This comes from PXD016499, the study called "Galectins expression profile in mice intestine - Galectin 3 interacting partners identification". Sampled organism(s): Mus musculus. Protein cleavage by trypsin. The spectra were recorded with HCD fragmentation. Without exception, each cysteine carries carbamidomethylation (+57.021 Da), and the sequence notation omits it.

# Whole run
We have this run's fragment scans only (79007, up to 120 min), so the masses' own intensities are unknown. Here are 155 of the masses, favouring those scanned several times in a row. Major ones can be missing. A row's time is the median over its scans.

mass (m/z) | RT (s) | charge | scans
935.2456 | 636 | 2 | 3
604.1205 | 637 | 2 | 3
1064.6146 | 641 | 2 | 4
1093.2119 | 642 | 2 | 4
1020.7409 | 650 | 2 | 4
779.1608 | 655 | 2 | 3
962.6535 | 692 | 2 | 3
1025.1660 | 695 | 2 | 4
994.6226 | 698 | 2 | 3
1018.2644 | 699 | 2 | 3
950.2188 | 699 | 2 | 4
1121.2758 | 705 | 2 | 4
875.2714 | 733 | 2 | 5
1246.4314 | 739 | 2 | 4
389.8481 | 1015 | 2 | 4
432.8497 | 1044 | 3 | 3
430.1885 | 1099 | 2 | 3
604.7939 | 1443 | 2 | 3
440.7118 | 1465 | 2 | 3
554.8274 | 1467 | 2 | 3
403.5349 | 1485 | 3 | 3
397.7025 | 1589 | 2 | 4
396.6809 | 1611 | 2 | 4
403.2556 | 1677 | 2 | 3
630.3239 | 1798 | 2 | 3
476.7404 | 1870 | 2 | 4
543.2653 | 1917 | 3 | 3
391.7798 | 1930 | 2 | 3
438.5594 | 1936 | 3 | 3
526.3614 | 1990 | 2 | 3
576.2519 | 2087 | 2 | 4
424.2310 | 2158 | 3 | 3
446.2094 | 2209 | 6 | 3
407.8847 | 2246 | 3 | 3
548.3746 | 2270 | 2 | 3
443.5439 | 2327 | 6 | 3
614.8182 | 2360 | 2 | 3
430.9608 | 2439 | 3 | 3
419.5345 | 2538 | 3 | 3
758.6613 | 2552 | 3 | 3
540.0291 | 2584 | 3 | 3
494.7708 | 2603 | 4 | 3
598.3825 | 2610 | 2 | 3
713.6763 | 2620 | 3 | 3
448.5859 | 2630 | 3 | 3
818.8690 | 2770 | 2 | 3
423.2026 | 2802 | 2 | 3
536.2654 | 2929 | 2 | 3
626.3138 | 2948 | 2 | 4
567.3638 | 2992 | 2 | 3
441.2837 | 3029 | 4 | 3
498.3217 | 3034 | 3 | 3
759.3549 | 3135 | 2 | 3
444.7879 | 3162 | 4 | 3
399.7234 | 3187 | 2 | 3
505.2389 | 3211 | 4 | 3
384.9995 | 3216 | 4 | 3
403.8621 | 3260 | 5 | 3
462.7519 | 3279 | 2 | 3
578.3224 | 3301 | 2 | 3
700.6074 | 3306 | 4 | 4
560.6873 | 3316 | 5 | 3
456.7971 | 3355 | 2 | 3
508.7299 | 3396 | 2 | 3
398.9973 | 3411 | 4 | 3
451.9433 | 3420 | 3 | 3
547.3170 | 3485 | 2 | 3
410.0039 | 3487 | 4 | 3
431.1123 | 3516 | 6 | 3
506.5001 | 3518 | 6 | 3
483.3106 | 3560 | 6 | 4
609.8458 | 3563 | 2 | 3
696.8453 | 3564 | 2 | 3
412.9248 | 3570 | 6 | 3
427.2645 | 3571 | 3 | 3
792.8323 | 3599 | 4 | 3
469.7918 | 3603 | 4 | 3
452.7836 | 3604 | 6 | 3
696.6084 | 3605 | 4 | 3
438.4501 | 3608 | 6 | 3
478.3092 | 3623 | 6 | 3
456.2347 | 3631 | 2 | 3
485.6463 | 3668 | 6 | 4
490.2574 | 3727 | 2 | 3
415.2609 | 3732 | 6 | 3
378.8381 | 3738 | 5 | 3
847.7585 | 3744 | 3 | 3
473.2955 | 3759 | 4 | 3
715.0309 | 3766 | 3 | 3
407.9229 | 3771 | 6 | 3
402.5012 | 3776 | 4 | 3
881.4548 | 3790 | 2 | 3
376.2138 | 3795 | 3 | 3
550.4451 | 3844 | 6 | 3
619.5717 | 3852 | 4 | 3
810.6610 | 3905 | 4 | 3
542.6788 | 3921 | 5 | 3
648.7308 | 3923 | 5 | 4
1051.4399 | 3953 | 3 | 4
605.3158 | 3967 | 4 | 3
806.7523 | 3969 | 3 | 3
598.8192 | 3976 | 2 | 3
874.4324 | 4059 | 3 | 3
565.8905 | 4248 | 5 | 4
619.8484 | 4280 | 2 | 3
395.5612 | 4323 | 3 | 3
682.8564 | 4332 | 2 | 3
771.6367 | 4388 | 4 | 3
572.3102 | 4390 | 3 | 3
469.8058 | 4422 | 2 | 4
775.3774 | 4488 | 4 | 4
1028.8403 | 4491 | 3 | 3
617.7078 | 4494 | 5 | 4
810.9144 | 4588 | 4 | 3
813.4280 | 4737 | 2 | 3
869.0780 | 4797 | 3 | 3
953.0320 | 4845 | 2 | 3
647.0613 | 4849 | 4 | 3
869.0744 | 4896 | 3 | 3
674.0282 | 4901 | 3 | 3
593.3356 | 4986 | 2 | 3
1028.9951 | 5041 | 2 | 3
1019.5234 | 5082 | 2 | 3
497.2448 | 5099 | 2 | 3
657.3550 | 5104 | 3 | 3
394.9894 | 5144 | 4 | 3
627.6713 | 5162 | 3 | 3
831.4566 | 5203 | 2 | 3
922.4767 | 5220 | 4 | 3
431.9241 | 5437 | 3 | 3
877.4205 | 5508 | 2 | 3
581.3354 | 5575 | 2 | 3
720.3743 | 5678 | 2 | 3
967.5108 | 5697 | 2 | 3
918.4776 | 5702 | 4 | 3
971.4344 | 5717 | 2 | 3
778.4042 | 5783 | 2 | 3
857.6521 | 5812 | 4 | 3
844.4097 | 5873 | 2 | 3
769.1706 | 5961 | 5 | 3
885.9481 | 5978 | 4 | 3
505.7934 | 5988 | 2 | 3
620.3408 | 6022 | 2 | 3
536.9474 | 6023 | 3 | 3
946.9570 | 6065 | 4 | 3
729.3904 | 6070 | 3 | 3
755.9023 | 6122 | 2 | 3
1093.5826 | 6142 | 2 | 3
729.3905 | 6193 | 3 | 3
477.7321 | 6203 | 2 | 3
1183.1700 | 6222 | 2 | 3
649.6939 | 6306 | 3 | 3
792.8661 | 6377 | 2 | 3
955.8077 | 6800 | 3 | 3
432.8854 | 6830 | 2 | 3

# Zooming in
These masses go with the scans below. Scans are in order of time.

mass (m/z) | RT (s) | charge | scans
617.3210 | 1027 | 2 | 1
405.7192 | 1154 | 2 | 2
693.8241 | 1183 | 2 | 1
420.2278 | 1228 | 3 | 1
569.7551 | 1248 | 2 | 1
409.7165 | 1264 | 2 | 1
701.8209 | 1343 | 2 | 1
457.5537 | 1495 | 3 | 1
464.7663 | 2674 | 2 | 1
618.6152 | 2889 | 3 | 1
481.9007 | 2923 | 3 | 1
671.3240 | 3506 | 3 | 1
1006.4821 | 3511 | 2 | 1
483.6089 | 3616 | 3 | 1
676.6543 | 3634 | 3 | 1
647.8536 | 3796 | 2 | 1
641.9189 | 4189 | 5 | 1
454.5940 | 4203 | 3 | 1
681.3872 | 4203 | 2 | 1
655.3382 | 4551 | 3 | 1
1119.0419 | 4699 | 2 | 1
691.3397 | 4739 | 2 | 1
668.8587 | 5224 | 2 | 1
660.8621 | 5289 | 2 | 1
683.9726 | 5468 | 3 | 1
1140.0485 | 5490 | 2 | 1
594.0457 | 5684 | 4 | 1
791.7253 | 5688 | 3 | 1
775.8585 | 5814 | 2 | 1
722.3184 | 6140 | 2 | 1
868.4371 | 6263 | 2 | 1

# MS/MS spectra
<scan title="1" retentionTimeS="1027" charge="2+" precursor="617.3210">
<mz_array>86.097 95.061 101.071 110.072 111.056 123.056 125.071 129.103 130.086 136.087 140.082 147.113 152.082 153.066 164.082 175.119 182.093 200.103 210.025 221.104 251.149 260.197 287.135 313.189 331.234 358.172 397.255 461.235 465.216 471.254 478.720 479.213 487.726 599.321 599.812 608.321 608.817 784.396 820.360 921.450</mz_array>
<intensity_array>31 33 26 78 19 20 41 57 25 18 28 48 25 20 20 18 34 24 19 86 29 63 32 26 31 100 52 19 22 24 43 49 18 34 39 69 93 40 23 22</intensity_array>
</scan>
Explained peaks: {"147.113": "y1 +K", "260.197": "y2 +L", "397.255": "y3 +H", "784.396": "y7", "921.450": "y8 +H", "461.235": "y8^2", "200.103": "b2 +QA", "313.189": "b3 +L", "487.726": "b9^2", "129.103": "y1-18", "130.086": "y1-17", "182.093": "b2-18", "820.360": "b8-17", "478.720": "b9-18^2", "479.213": "b9-17^2", "101.071": "a1", "608.321": "prec-18^2", "251.149": "internal-LH", "86.097": "immonium L/I", "110.072": "immonium H", "608.817": "prec-18^2 isotope"}
Call: QALHSGQN(+0.98)HLK - 85%; or QALHSGQ(+0.98)NHLK - 15%

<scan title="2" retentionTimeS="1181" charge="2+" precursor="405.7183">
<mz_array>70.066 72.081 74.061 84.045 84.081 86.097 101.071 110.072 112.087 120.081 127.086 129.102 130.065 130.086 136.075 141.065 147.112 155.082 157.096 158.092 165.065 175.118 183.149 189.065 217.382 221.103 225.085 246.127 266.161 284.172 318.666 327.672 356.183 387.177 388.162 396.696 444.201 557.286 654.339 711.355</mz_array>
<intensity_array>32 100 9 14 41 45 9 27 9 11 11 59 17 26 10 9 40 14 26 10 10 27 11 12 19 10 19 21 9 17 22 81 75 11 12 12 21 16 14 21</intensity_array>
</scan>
Explained peaks: {"147.112": "y1 +K", "284.172": "y2 +H", "444.201": "y3 +C", "557.286": "y4 +L", "654.339": "y5 +P", "327.672": "y5^2", "711.355": "y6 +G", "356.183": "y6^2", "157.096": "b2 +VG", "130.086": "y1-17", "266.161": "y2-18", "129.102": "a2", "127.086": "internal-GP-28", "155.082": "internal-GP", "70.066": "immonium P", "72.081": "immonium V", "84.081": "immonium K-17", "86.097": "immonium L/I", "110.072": "immonium H"}
Call: VGPLCHK - 99%

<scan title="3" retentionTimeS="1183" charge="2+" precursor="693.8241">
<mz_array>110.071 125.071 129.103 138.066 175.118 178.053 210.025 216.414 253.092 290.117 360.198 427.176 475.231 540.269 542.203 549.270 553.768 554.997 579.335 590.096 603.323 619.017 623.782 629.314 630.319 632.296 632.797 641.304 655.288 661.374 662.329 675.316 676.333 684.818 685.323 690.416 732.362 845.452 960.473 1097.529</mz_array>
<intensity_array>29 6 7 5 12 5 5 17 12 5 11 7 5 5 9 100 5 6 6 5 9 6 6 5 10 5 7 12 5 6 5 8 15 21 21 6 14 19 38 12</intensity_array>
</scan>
Explained peaks: {"175.118": "y1 +R", "360.198": "y3 +NA", "475.231": "y4 +D", "603.323": "y5 +K", "732.362": "y6 +E", "845.452": "y7 +I", "960.473": "y8 +D", "1097.529": "y9 +H", "549.270": "y9^2", "290.117": "b2 +SW(+15.99)", "427.176": "b3 +H", "542.203": "b4 +D", "655.288": "b5 +I", "540.269": "y9-18^2", "641.304": "y10-18^2", "684.818": "prec-18^2", "685.323": "prec-17^2", "253.092": "internal-HD", "110.071": "immonium H"}
Call: SW(+15.99)HDIEKDNAR - 75%

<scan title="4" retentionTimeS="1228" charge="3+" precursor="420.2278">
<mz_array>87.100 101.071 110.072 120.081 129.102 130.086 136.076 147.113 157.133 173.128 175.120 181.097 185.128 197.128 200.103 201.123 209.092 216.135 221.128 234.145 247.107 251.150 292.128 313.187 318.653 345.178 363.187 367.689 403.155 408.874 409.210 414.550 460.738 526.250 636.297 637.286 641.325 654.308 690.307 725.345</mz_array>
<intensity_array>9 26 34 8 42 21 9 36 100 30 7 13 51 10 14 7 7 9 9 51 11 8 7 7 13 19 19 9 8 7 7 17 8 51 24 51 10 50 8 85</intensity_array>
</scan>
Explained peaks: none
Call: not identified

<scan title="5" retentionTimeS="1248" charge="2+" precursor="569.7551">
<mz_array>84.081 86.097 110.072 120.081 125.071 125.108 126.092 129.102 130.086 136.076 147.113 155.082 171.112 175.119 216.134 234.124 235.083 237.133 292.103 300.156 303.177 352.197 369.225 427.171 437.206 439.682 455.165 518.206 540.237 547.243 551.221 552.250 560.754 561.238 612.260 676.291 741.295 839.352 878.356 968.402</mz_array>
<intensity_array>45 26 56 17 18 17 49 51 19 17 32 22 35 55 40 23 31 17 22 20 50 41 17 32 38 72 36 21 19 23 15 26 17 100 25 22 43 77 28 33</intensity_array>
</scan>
Explained peaks: {"175.119": "y1 +R", "303.177": "y3 +GA", "547.243": "y5 +ED", "676.291": "y6 +E", "839.352": "y7 +Y", "968.402": "y8 +E", "171.112": "b1 +(+42.01)-K", "300.156": "b2 +E", "560.754": "prec-18^2", "561.238": "prec-17^2", "84.081": "immonium K-17", "136.076": "immonium Y"}
Call: (+42.01)-KEYEEDGAR - 85%

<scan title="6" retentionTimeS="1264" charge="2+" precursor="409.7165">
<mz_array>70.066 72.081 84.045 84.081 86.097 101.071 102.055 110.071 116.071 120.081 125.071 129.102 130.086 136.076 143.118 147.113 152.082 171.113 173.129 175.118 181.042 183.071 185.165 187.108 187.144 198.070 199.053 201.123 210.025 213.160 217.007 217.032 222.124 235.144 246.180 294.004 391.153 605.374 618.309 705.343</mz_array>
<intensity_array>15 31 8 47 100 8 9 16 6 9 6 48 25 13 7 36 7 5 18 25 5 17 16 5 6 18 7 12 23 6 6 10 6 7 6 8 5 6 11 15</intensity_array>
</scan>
Explained peaks: {"147.113": "y1 +K", "246.180": "y2 +V", "618.309": "y5 +EEN", "705.343": "y6 +S", "201.123": "b2 +LS", "129.102": "y1-18", "130.086": "y1-17", "173.129": "a2", "72.081": "immonium V", "84.045": "immonium E-18", "84.081": "immonium K-17", "86.097": "immonium L/I", "102.055": "immonium E"}
Call: LSEENVK - 95%

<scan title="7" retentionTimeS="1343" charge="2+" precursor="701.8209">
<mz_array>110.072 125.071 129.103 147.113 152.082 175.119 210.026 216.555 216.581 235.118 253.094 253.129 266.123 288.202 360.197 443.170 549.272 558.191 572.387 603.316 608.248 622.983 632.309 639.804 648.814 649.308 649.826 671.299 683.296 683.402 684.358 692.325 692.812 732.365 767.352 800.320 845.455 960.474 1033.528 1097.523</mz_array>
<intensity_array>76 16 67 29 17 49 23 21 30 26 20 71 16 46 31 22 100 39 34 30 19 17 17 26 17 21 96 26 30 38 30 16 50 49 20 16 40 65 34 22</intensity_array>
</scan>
Explained peaks: {"175.119": "y1 +R", "360.197": "y3 +NA", "603.316": "y5 +KD", "732.365": "y6 +E", "845.455": "y7 +I", "960.474": "y8 +D", "1097.523": "y9 +H", "549.272": "y9^2", "443.170": "b3 +SW(+31.99)H", "558.191": "b4 +D", "800.320": "b6 +IE", "649.308": "y10-18^2", "692.812": "prec-18^2", "253.094": "internal-HD", "110.072": "immonium H"}
Call: SW(+31.99)HDIEKDNAR - 90%

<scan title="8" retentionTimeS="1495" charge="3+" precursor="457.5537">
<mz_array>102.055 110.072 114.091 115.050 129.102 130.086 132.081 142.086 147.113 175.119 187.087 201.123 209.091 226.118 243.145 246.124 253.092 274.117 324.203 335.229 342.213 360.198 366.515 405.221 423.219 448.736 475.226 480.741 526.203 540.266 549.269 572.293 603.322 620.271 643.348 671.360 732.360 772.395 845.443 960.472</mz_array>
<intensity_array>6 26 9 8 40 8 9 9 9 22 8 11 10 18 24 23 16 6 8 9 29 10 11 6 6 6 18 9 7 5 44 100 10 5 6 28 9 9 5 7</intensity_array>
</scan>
Relative to scan 7, this peptide measures about 31.99 Da lighter. Recurring here: scan 7's y1, y3, y5, y6, y7, y8 and y9^2. Moved by the same mass: that scan's b4 to 526.203.
Explained peaks: {"175.119": "y1 +R", "360.198": "y3 +NA", "475.226": "y4 +D", "603.322": "y5 +K", "732.360": "y6 +E", "845.443": "y7 +I", "960.472": "y8 +D", "480.741": "y8^2", "549.269": "y9^2 +H", "366.515": "y9^3", "274.117": "b2 +SW", "526.203": "b4 +HD", "540.266": "y9-18^2", "246.124": "a2", "102.055": "immonium E", "110.072": "immonium H"}
Call: SWHDIEKDNAR - 99%

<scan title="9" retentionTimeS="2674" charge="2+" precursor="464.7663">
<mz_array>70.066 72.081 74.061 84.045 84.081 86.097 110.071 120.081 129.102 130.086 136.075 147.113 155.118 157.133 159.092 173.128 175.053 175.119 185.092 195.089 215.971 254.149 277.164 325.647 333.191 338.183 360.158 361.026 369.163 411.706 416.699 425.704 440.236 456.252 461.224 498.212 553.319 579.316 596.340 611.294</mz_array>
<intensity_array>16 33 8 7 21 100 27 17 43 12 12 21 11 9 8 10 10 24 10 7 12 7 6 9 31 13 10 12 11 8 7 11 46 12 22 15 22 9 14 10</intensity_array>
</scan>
Explained peaks: {"147.113": "y1 +K", "333.191": "y2 +W", "155.118": "b1 +(+26.02)-K", "596.340": "b6", "129.102": "y1-18", "130.086": "y1-17", "579.316": "b6-17", "456.252": "prec-17^2", "72.081": "immonium V", "84.081": "immonium K-17", "86.097": "immonium L/I", "159.092": "immonium W"}
Call: (+26.02)-KGIVGDWK - 35%

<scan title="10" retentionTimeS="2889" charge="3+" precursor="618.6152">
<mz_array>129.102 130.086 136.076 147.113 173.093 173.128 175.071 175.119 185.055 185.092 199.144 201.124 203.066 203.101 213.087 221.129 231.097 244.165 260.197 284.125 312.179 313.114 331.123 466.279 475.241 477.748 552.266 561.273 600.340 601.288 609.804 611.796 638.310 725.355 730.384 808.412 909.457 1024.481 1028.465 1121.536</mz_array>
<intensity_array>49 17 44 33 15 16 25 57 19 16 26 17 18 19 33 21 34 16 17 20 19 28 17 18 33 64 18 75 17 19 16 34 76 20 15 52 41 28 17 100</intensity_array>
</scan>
Explained peaks: {"175.119": "y1 +R", "312.179": "y2 +H", "475.241": "y3 +Y", "638.310": "y4 +Y", "808.412": "y6 +GL", "909.457": "y7 +T", "1024.481": "y8 +D", "1121.536": "y9 +P", "561.273": "y9^2", "611.796": "y10^2 +T", "203.066": "b2 +DS", "331.123": "b3 +Q", "552.266": "y9-18^2", "185.055": "b2-18", "313.114": "b3-18", "175.071": "a2", "173.093": "internal-AT", "185.092": "internal-PD-28", "203.101": "internal-TE-28", "213.087": "internal-PD", "231.097": "internal-TE", "136.076": "immonium Y"}
Call: DSQATETPDTGLYYHR - 99%

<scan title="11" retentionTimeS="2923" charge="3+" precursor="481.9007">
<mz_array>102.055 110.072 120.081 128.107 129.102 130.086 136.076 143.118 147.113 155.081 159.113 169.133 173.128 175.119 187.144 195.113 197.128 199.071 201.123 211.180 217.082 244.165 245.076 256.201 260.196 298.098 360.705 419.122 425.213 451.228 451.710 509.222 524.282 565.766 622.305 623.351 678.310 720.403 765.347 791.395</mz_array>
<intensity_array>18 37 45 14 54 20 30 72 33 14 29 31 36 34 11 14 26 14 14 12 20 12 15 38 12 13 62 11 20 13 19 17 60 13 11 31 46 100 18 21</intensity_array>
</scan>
Explained peaks: {"175.119": "y1 +R", "765.347": "y7", "451.710": "y8^2 +H", "509.222": "y9^2 +D", "565.766": "y10^2 +I", "622.305": "y11^2 +L", "102.055": "a1", "110.072": "immonium H", "120.081": "immonium F"}
Call: EALIDHGEEFAGR - 99%

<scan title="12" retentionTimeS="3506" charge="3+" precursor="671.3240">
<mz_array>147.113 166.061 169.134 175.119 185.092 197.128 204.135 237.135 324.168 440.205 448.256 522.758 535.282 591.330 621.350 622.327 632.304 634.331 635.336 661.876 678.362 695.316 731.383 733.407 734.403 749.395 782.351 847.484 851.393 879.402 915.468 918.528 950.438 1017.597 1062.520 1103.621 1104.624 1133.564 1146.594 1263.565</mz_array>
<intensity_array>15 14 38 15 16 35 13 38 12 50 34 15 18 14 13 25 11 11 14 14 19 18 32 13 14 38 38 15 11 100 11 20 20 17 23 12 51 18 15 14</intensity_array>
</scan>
Explained peaks: {"147.113": "y1 +K", "204.135": "y2 +G", "448.256": "y4 +PF", "535.282": "y5 +S", "695.316": "y6 +C", "782.351": "y7 +S", "879.402": "y8 +P", "440.205": "y8^2", "950.438": "y9 +A", "1263.565": "y12 +PSE", "197.128": "b2 +(+26.02)-VA", "591.330": "b6", "678.362": "b7 +S", "749.395": "b8 +A", "1062.520": "b11 +PSE", "1133.564": "b12 +A", "731.383": "b8-18", "915.468": "b10-18", "522.758": "b11-18^2", "169.134": "a2", "185.092": "internal-PS"}
Call: (+26.02)-VASVAHSAPSEAPSCSPFGK - 85%

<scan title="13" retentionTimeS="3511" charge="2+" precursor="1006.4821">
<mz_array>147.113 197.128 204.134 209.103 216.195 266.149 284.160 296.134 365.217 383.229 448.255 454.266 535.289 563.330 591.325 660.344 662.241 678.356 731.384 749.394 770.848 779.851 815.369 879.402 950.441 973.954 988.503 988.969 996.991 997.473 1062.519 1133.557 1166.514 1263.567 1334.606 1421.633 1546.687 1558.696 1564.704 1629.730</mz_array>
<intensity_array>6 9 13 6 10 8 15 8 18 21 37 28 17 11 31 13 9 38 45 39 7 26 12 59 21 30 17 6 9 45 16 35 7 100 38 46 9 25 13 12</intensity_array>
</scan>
Same neutral mass as scan 12, at another charge and at about the same time. Recurring here: scan 12's b12, y1, y2, y4, y5, y8, y9 and y12.
Explained peaks: {"147.113": "y1 +K", "204.134": "y2 +G", "448.255": "y4 +PF", "535.289": "y5 +S", "879.402": "y8 +PSC", "950.441": "y9 +A", "1166.514": "y11 +SE", "1263.567": "y12 +P", "1334.606": "y13 +A", "1421.633": "y14 +S", "1558.696": "y15 +H", "779.851": "y15^2", "1629.730": "y16 +A", "815.369": "y16^2", "197.128": "b2 +(+26.02)-VA", "284.160": "b3 +S", "383.229": "b4 +V", "454.266": "b5 +A", "591.325": "b6 +H", "678.356": "b7 +S", "749.394": "b8 +A", "1062.519": "b11 +PSE", "1133.557": "b12 +A", "1564.704": "b16", "770.848": "y15-18^2", "266.149": "b3-18", "365.217": "b4-18", "660.344": "b7-18", "731.384": "b8-18", "1546.687": "b16-18", "563.330": "a6", "997.473": "prec-18^2", "209.103": "internal-AH", "296.134": "internal-AHS"}
Call: (+26.02)-VASVAHSAPSEAPSCSPFGK - 85%

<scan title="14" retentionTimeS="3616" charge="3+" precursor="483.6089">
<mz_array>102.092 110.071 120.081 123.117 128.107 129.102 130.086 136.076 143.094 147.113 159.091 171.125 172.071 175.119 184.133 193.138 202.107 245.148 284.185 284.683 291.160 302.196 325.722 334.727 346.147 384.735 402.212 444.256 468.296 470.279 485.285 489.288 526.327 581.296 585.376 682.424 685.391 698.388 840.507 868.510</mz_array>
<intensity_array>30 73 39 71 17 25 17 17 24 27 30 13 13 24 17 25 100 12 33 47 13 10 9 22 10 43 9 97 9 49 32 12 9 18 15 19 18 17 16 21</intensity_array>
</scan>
Explained peaks: {"175.119": "y1 +R", "444.256": "y4 +PTA", "291.160": "y5^2 +H", "468.296": "b4", "682.424": "b6 +IT", "868.510": "b7 +W", "171.125": "a1", "840.507": "a7", "110.071": "immonium H", "159.091": "immonium W"}
Call: (+42.01)-RVGIITWHPTAR - 25%

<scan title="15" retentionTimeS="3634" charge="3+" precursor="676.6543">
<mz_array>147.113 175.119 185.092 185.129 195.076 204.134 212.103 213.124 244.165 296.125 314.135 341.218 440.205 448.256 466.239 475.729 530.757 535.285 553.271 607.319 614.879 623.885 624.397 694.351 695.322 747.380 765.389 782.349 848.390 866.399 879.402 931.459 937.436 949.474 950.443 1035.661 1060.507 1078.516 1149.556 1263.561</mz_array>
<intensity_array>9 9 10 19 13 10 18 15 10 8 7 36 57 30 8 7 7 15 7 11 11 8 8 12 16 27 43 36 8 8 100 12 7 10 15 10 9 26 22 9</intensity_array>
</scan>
Compared with scan 12, the neutral mass is about 15.99 Da heavier. Recurring here: scan 12's y4, y5, y6, y7, y8, y8^2, y9 and y12. Moved by the same mass: scan 12's b2 to 213.124, b6 to 607.319, b7 to 694.351, b8 to 765.389, b11 to 1078.516.
Explained peaks: {"147.113": "y1 +K", "204.134": "y2 +G", "448.256": "y4 +PF", "535.285": "y5 +S", "695.322": "y6 +C", "782.349": "y7 +S", "879.402": "y8 +P", "440.205": "y8^2", "950.443": "y9 +A", "475.729": "y9^2", "1263.561": "y12 +PSE", "213.124": "b2 +(+42.01)-VA", "607.319": "b6", "694.351": "b7 +S", "765.389": "b8 +A", "949.474": "b10 +PS", "1078.516": "b11 +E", "1149.556": "b12 +A", "747.380": "b8-18", "931.459": "b10-18", "466.239": "b10-18^2", "1060.507": "b11-18", "530.757": "b11-18^2", "185.129": "a2", "185.092": "internal-PS", "296.125": "internal-PSE-18", "314.135": "internal-PSE"}
Call: (+42.01)-VASVAHSAPSEAPSCSPFGK - 85%

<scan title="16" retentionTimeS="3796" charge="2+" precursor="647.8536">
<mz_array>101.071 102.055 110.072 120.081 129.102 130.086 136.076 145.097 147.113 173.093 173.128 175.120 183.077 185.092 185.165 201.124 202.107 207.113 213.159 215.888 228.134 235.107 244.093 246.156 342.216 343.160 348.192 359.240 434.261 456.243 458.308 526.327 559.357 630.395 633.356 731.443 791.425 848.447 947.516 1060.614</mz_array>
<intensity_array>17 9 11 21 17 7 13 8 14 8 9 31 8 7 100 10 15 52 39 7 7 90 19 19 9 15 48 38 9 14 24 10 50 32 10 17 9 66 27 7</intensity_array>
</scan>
Explained peaks: {"147.113": "y1 +K", "434.261": "y4 +SLS", "633.356": "y6 +AQ", "791.425": "y8 +SA", "848.447": "y9 +G", "947.516": "y10 +V", "235.107": "b2 +SF", "348.192": "b3 +L", "129.102": "y1-18", "130.086": "y1-17", "207.113": "a2", "101.071": "immonium Q", "120.081": "immonium F"}
Call: SFLVGSAAQSLSK - 99%

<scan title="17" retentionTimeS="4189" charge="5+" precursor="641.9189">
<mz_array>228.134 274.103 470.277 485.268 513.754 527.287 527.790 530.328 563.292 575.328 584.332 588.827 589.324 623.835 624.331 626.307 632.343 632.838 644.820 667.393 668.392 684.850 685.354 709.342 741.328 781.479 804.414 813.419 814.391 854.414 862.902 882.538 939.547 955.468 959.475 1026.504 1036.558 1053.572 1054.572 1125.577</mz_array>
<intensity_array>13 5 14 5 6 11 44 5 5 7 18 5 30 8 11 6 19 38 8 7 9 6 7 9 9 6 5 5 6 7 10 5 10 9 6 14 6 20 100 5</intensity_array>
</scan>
Explained peaks: {"626.307": "y4", "741.328": "y5 +D", "854.414": "y6 +L", "955.468": "y7 +T", "1026.504": "y8 +A", "513.754": "y8^2", "1125.577": "y9 +V", "563.292": "y9^2", "644.820": "y10^2 +Y", "709.342": "y11^2 +E", "862.902": "y14^2 +GSY", "685.354": "b5", "814.391": "b6 +E", "684.850": "b11^2", "813.419": "b14^2 +LGS", "959.475": "b16^2 +YE", "804.414": "b14-18^2"}
Call: RLDHYEKPELSLGSYEYVATLDYCRK - 99%

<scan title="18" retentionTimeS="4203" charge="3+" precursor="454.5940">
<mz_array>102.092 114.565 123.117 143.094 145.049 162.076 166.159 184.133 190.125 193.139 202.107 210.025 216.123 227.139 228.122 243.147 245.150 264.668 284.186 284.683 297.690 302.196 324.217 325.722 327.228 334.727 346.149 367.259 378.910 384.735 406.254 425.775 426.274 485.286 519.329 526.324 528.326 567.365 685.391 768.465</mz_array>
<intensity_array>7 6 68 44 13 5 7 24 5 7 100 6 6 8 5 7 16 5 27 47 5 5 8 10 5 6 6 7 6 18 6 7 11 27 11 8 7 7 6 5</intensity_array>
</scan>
Explained peaks: {"519.329": "y4"}
Call: ATDDITLLPFKK - 60%

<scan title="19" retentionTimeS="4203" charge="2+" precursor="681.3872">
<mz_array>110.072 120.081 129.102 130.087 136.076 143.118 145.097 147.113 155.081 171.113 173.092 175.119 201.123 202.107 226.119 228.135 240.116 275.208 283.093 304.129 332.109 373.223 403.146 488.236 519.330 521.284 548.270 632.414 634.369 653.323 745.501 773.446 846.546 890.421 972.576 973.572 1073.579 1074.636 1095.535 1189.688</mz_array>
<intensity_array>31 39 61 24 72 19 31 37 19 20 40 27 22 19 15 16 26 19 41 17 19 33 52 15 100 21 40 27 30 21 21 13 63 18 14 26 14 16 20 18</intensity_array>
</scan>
Explained peaks: {"147.113": "y1 +K", "275.208": "y2 +K", "519.330": "y4 +PF", "632.414": "y5 +L", "745.501": "y6 +L", "846.546": "y7 +T", "1189.688": "y10 +DDI", "173.092": "b2 +AT", "403.146": "b4 +DD", "129.102": "y1-18", "130.087": "y1-17", "155.081": "b2-18", "145.097": "a2", "332.109": "internal-TDD", "373.223": "internal-PFK", "120.081": "immonium F"}
Call: ATDDITLLPFKK - 99%

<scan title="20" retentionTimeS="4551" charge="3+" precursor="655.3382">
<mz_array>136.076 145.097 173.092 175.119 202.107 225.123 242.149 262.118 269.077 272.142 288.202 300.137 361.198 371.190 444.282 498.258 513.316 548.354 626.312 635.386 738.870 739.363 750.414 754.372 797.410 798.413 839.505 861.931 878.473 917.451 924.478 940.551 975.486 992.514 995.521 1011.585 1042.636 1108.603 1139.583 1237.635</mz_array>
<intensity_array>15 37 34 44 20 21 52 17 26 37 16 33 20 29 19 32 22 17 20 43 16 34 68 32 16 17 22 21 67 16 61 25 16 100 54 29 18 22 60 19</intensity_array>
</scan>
Explained peaks: {"175.119": "y1 +R", "361.198": "y2 +W", "498.258": "y3 +H", "626.312": "y4 +Q", "754.372": "y5 +Q", "924.478": "y7 +GL", "995.521": "y8 +A", "1108.603": "y9 +L", "1237.635": "y10 +E", "797.410": "y13^2 +VQE", "861.931": "y14^2 +E", "242.149": "b2 +LQ", "371.190": "b3 +E", "738.870": "y12-18^2", "739.363": "y12-17^2", "917.451": "y15-17^2", "225.123": "b2-17"}
Call: LQEVQEELAGLQQHWR - 99%
Probable co-eluting peptide: TAFNQDSFLLR, 2+, precursor 656.34. Ions: b2 173.092, y2 288.202, y4 548.354, y5 635.386, y6 750.414, y7 878.473, y8 992.514, y9 1139.583

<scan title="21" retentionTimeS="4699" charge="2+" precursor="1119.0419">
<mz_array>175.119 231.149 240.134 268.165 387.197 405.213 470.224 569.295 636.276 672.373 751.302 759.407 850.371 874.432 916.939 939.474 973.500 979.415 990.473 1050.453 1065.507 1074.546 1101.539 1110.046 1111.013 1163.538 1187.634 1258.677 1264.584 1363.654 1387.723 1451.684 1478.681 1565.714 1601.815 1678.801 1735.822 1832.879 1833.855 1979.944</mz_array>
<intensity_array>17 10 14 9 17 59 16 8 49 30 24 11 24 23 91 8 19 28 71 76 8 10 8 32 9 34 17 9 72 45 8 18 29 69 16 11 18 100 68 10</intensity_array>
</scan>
Explained peaks: {"175.119": "y1 +R", "636.276": "y5", "751.302": "y6 +D", "850.371": "y7 +V", "979.415": "y8 +E", "1050.453": "y9 +A", "1163.538": "y10 +I", "1264.584": "y11 +T", "1363.654": "y12 +V", "1478.681": "y13 +D", "1565.714": "y14 +S", "1678.801": "y15 +L", "1735.822": "y16 +G", "1832.879": "y17 +P", "916.939": "y17^2", "1979.944": "y18 +F", "990.473": "y18^2", "405.213": "b3 +KEF", "672.373": "b6 +PGL", "759.407": "b7 +S", "874.432": "b8 +D", "973.500": "b9 +V", "1074.546": "b10 +T", "1187.634": "b11 +I", "1258.677": "b12 +A", "1387.723": "b13 +E", "1601.815": "b15 +VD", "240.134": "b2-18", "1110.046": "prec-18^2", "268.165": "internal-PGL", "470.224": "internal-PGLSD", "569.295": "internal-PGLSDV"}
Call: KEFPGLSDVTIAEVDCTAER - 99%

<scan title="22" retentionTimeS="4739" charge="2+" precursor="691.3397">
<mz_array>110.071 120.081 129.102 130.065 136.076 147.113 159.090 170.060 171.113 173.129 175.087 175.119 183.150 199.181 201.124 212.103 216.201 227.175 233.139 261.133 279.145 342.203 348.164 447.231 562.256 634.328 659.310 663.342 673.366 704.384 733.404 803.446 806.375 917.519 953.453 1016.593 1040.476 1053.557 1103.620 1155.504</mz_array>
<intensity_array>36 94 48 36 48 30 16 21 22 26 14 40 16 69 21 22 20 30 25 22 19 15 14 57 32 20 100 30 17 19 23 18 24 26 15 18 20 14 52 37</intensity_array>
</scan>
Explained peaks: {"175.119": "y1 +R", "447.231": "y4 +GSQ", "562.256": "y5 +N(+0.98)", "659.310": "y6 +P", "806.375": "y7 +F", "953.453": "y8 +F", "1040.476": "y9 +S", "1155.504": "y10 +D", "227.175": "b2 +II", "342.203": "b3 +D", "199.181": "a2", "120.081": "immonium F"}
Call: IIDSFFPN(+0.98)GSQR - 99%

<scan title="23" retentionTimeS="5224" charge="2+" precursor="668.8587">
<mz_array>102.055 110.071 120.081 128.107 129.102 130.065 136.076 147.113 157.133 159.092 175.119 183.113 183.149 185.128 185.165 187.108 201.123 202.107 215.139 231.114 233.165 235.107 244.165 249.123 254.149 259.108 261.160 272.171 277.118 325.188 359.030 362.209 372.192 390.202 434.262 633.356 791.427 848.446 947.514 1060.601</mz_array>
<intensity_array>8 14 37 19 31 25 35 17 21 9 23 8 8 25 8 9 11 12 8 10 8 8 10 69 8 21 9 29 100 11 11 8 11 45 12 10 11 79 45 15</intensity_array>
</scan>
Relative to scan 16, this peptide measures about 42.01 Da heavier. Shared peaks include that scan's y1, y4, y6, y8, y9 and y10. Shifted by that mass: scan 16's b2 to 277.118, b3 to 390.202.
Explained peaks: {"147.113": "y1 +K", "434.262": "y4 +SLS", "633.356": "y6 +AQ", "791.427": "y8 +SA", "848.446": "y9 +G", "947.514": "y10 +V", "1060.601": "y11 +L", "277.118": "b2 +(+42.01)-SF", "390.202": "b3 +L", "129.102": "y1-18", "259.108": "b2-18", "372.192": "b3-18", "102.055": "a1", "249.123": "a2", "362.209": "a3", "183.113": "internal-SL-18", "201.123": "internal-SL", "233.165": "internal-FL-28", "261.160": "internal-FL", "120.081": "immonium F"}
Call: (+42.01)-SFLVGSAAQSLSK - 75%

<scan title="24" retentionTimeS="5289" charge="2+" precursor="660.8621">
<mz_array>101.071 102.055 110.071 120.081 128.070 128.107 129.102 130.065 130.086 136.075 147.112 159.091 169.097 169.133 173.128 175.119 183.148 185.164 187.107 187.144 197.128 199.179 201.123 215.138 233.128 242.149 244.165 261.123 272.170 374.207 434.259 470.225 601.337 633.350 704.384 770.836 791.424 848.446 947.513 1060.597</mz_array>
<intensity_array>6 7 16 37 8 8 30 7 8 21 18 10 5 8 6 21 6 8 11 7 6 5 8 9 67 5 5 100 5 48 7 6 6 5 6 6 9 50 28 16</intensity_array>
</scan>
Against scan 16, the neutral mass is about 26.02 Da heavier. Shared peaks include that scan's y1, y4, y6, y8, y9 and y10. Shifted by that mass: scan 16's b2 to 261.123, b3 to 374.207.
Explained peaks: {"147.112": "y1 +K", "434.259": "y4 +SLS", "633.350": "y6 +AQ", "791.424": "y8 +SA", "848.446": "y9 +G", "947.513": "y10 +V", "1060.597": "y11 +L", "261.123": "b2 +(+26.02)-SF", "374.207": "b3 +L", "129.102": "y1-18", "130.086": "y1-17", "233.128": "a2", "173.128": "internal-SL-28", "201.123": "internal-SL", "101.071": "immonium Q", "120.081": "immonium F"}
Call: (+26.02)-SFLVGSAAQSLSK - 75%

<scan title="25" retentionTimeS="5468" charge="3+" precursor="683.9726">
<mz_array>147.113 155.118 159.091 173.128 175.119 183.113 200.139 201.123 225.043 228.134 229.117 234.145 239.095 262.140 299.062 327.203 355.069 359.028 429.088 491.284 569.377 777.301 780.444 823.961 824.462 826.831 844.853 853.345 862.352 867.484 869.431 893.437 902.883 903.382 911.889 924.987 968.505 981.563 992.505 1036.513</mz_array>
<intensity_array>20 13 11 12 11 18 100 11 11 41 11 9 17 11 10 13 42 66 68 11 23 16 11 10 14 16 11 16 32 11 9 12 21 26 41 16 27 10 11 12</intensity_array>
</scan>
Explained peaks: {"147.113": "y1 +K", "777.301": "y15^2", "826.831": "y16^2 +V", "862.352": "y17^2 +A", "911.889": "y18^2 +V", "228.134": "b2 +NI", "327.203": "b3 +V", "853.345": "y17-18^2", "902.883": "y18-18^2", "903.382": "y18-17^2", "200.139": "a2"}
Call: NIVAVGAGFCDGLGFGDNTK plus a calcium ion in place of two protons (+37.947 Da), site not determined - 40%

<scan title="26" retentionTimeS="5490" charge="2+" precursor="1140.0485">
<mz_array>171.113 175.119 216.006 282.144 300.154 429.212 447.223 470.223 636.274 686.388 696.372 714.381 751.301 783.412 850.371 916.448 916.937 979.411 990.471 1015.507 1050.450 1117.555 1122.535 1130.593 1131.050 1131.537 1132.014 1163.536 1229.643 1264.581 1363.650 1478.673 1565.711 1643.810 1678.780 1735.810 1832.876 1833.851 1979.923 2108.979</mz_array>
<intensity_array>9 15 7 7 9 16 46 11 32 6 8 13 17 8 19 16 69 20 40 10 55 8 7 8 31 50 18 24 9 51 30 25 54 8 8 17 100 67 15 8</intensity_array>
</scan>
Compared with scan 21, the neutral mass is about 42.01 Da heavier. Shared peaks include that scan's y13, y14, y15, y16, y17, y17^2, y18 and y18^2. Moved by the same mass: scan 21's b3 to 447.223, b6 to 714.381, b8 to 916.448, b9 to 1015.507, b11 to 1229.643.
Explained peaks: {"175.119": "y1 +R", "636.274": "y5", "751.301": "y6 +D", "850.371": "y7 +V", "979.411": "y8 +E", "1050.450": "y9 +A", "1163.536": "y10 +I", "1264.581": "y11 +T", "1363.650": "y12 +V", "1478.673": "y13 +D", "1565.711": "y14 +S", "1678.780": "y15 +L", "1735.810": "y16 +G", "1832.876": "y17 +P", "916.937": "y17^2", "1979.923": "y18 +F", "990.471": "y18^2", "2108.979": "y19 +E", "171.113": "b1 +(+42.01)-K", "300.154": "b2 +E", "447.223": "b3 +F", "714.381": "b6 +PGL", "916.448": "b8 +SD", "1015.507": "b9 +V", "1229.643": "b11 +TI", "1643.810": "b15", "282.144": "b2-18", "429.212": "b3-18", "696.372": "b6-18", "686.388": "a6", "1131.050": "prec-18^2", "1131.537": "prec-17^2", "470.223": "internal-PGLSD"}
Call: (+42.01)-KEFPGLSDVTIAEVDCTAER - 90%

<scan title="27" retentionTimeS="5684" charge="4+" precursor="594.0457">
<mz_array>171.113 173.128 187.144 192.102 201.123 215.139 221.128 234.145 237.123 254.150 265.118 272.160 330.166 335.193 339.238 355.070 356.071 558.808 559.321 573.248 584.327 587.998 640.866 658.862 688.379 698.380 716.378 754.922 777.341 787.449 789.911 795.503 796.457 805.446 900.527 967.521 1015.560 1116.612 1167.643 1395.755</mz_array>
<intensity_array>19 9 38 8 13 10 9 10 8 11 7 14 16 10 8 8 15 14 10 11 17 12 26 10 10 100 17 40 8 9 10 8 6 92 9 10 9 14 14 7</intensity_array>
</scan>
Explained peaks: {"688.379": "y5", "787.449": "y6 +V", "900.527": "y7 +L", "1015.560": "y8 +D", "1116.612": "y9 +T", "558.808": "y9^2", "658.862": "y11^2 +SL", "716.378": "y12^2 +D", "789.911": "y13^2 +F", "265.118": "b2 +YT", "777.341": "b8-18", "237.123": "a2"}
Call: YTVGGSETFDSLTDLVEHFKK - 90%

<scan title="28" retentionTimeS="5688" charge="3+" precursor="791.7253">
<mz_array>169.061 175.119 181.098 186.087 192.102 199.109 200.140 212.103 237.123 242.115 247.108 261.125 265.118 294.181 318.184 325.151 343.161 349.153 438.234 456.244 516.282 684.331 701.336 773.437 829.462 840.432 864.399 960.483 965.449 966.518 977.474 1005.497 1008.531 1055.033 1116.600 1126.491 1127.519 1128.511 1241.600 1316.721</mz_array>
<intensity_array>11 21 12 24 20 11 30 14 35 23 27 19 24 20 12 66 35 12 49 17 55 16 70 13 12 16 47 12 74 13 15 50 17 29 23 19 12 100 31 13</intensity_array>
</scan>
Explained peaks: {"1116.600": "y9", "1316.721": "y11 +SL", "840.432": "y14^2 +TFD", "1005.497": "y18^2", "1055.033": "y19^2 +V", "265.118": "b2 +YT", "247.108": "b2-18", "1126.491": "b11-18", "237.123": "a2"}
Call: YTVGGSETFDSLTDLVEHFKK - 90%

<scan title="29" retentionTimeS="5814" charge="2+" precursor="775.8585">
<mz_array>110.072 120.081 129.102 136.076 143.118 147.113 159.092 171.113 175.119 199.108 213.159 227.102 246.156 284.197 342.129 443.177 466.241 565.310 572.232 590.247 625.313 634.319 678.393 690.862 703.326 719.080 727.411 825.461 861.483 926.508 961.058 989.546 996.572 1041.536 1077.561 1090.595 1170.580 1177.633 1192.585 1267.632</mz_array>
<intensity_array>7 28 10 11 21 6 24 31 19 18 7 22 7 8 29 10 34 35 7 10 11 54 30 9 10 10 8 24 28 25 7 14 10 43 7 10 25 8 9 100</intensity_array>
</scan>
Explained peaks: {"175.119": "y1 +R", "861.483": "y7", "1077.561": "y9 +SE", "1192.585": "y10 +D", "120.081": "immonium F", "159.092": "immonium W"}
Call: DGWDSEPFTLVER - 80%

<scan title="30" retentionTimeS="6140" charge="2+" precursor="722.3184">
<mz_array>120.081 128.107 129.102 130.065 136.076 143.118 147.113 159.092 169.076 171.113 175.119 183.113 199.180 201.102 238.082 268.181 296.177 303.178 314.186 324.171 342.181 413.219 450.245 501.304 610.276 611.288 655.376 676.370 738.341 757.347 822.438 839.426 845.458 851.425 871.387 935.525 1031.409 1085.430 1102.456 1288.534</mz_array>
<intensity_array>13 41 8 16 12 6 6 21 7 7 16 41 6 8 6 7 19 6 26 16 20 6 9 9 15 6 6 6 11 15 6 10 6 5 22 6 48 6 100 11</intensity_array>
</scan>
Explained peaks: {"175.119": "y1 +R", "303.178": "y2 +Q", "450.245": "y3 +F", "610.276": "y4 +C", "757.347": "y5 +F", "871.387": "y6 +N", "1031.409": "y7 +C", "1102.456": "y8 +A", "1288.534": "y9 +W", "342.181": "b2 +(+42.01)-LW", "413.219": "b3 +A", "1085.430": "y8-17", "324.171": "b2-18", "128.107": "a1", "314.186": "a2", "120.081": "immonium F", "159.092": "immonium W"}
Call: (+42.01)-LWACNFCFQR - 80%

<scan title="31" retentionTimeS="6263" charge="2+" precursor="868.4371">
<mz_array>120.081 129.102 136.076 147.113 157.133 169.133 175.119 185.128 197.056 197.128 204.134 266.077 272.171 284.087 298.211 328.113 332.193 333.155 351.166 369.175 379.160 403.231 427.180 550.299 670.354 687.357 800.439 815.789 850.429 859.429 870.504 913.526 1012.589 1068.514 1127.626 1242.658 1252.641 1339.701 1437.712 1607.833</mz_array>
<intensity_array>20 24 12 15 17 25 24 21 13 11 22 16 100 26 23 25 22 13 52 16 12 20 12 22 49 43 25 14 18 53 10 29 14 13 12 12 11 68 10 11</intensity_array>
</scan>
Explained peaks: {"175.119": "y1 +R", "272.171": "y2 +P", "1068.514": "y8", "1252.641": "y10 +AL", "1437.712": "y12 +NA", "1607.833": "y14 +GL", "859.429": "prec-18^2", "120.081": "immonium F", "136.076": "immonium Y"}
Call: QGLNAALFYENKDPR - 55%

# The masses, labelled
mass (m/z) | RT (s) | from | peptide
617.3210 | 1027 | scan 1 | QALHSGQN(+0.98)HLK (site uncertain)
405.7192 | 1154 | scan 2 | VGPLCHK
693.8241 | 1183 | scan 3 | SW(+15.99)HDIEKDNAR (uncertain)
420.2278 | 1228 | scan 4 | unknown
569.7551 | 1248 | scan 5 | (+42.01)-KEYEEDGAR
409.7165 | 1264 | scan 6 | LSEENVK
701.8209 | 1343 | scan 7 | SW(+31.99)HDIEKDNAR
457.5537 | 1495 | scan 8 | SWHDIEKDNAR
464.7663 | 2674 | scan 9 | (+26.02)-KGIVGDWK (only a guess)
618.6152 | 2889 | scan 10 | DSQATETPDTGLYYHR
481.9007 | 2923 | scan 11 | EALIDHGEEFAGR
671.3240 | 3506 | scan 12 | (+26.02)-VASVAHSAPSEAPSCSPFGK
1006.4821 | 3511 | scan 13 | (+26.02)-VASVAHSAPSEAPSCSPFGK
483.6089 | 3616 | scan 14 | (+42.01)-RVGIITWHPTAR (only a guess)
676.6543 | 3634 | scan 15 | (+42.01)-VASVAHSAPSEAPSCSPFGK
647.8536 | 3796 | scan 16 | SFLVGSAAQSLSK
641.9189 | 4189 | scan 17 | RLDHYEKPELSLGSYEYVATLDYCRK
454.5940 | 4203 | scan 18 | ATDDITLLPFKK (uncertain)
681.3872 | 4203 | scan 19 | ATDDITLLPFKK
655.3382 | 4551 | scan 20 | LQEVQEELAGLQQHWR
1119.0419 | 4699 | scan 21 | KEFPGLSDVTIAEVDCTAER
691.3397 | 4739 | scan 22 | IIDSFFPN(+0.98)GSQR
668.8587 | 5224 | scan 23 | (+42.01)-SFLVGSAAQSLSK (uncertain)
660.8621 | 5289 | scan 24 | (+26.02)-SFLVGSAAQSLSK (uncertain)
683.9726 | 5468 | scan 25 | NIVAVGAGFCDGLGFGDNTK + a calcium ion in place of two protons (+37.947 Da) (site open) (only a guess)
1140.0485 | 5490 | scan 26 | (+42.01)-KEFPGLSDVTIAEVDCTAER
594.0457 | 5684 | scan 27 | YTVGGSETFDSLTDLVEHFKK
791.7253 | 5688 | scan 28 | YTVGGSETFDSLTDLVEHFKK
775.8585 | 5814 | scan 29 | DGWDSEPFTLVER (uncertain)
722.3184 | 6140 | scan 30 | (+42.01)-LWACNFCFQR (uncertain)
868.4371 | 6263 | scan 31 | QGLNAALFYENKDPR (uncertain)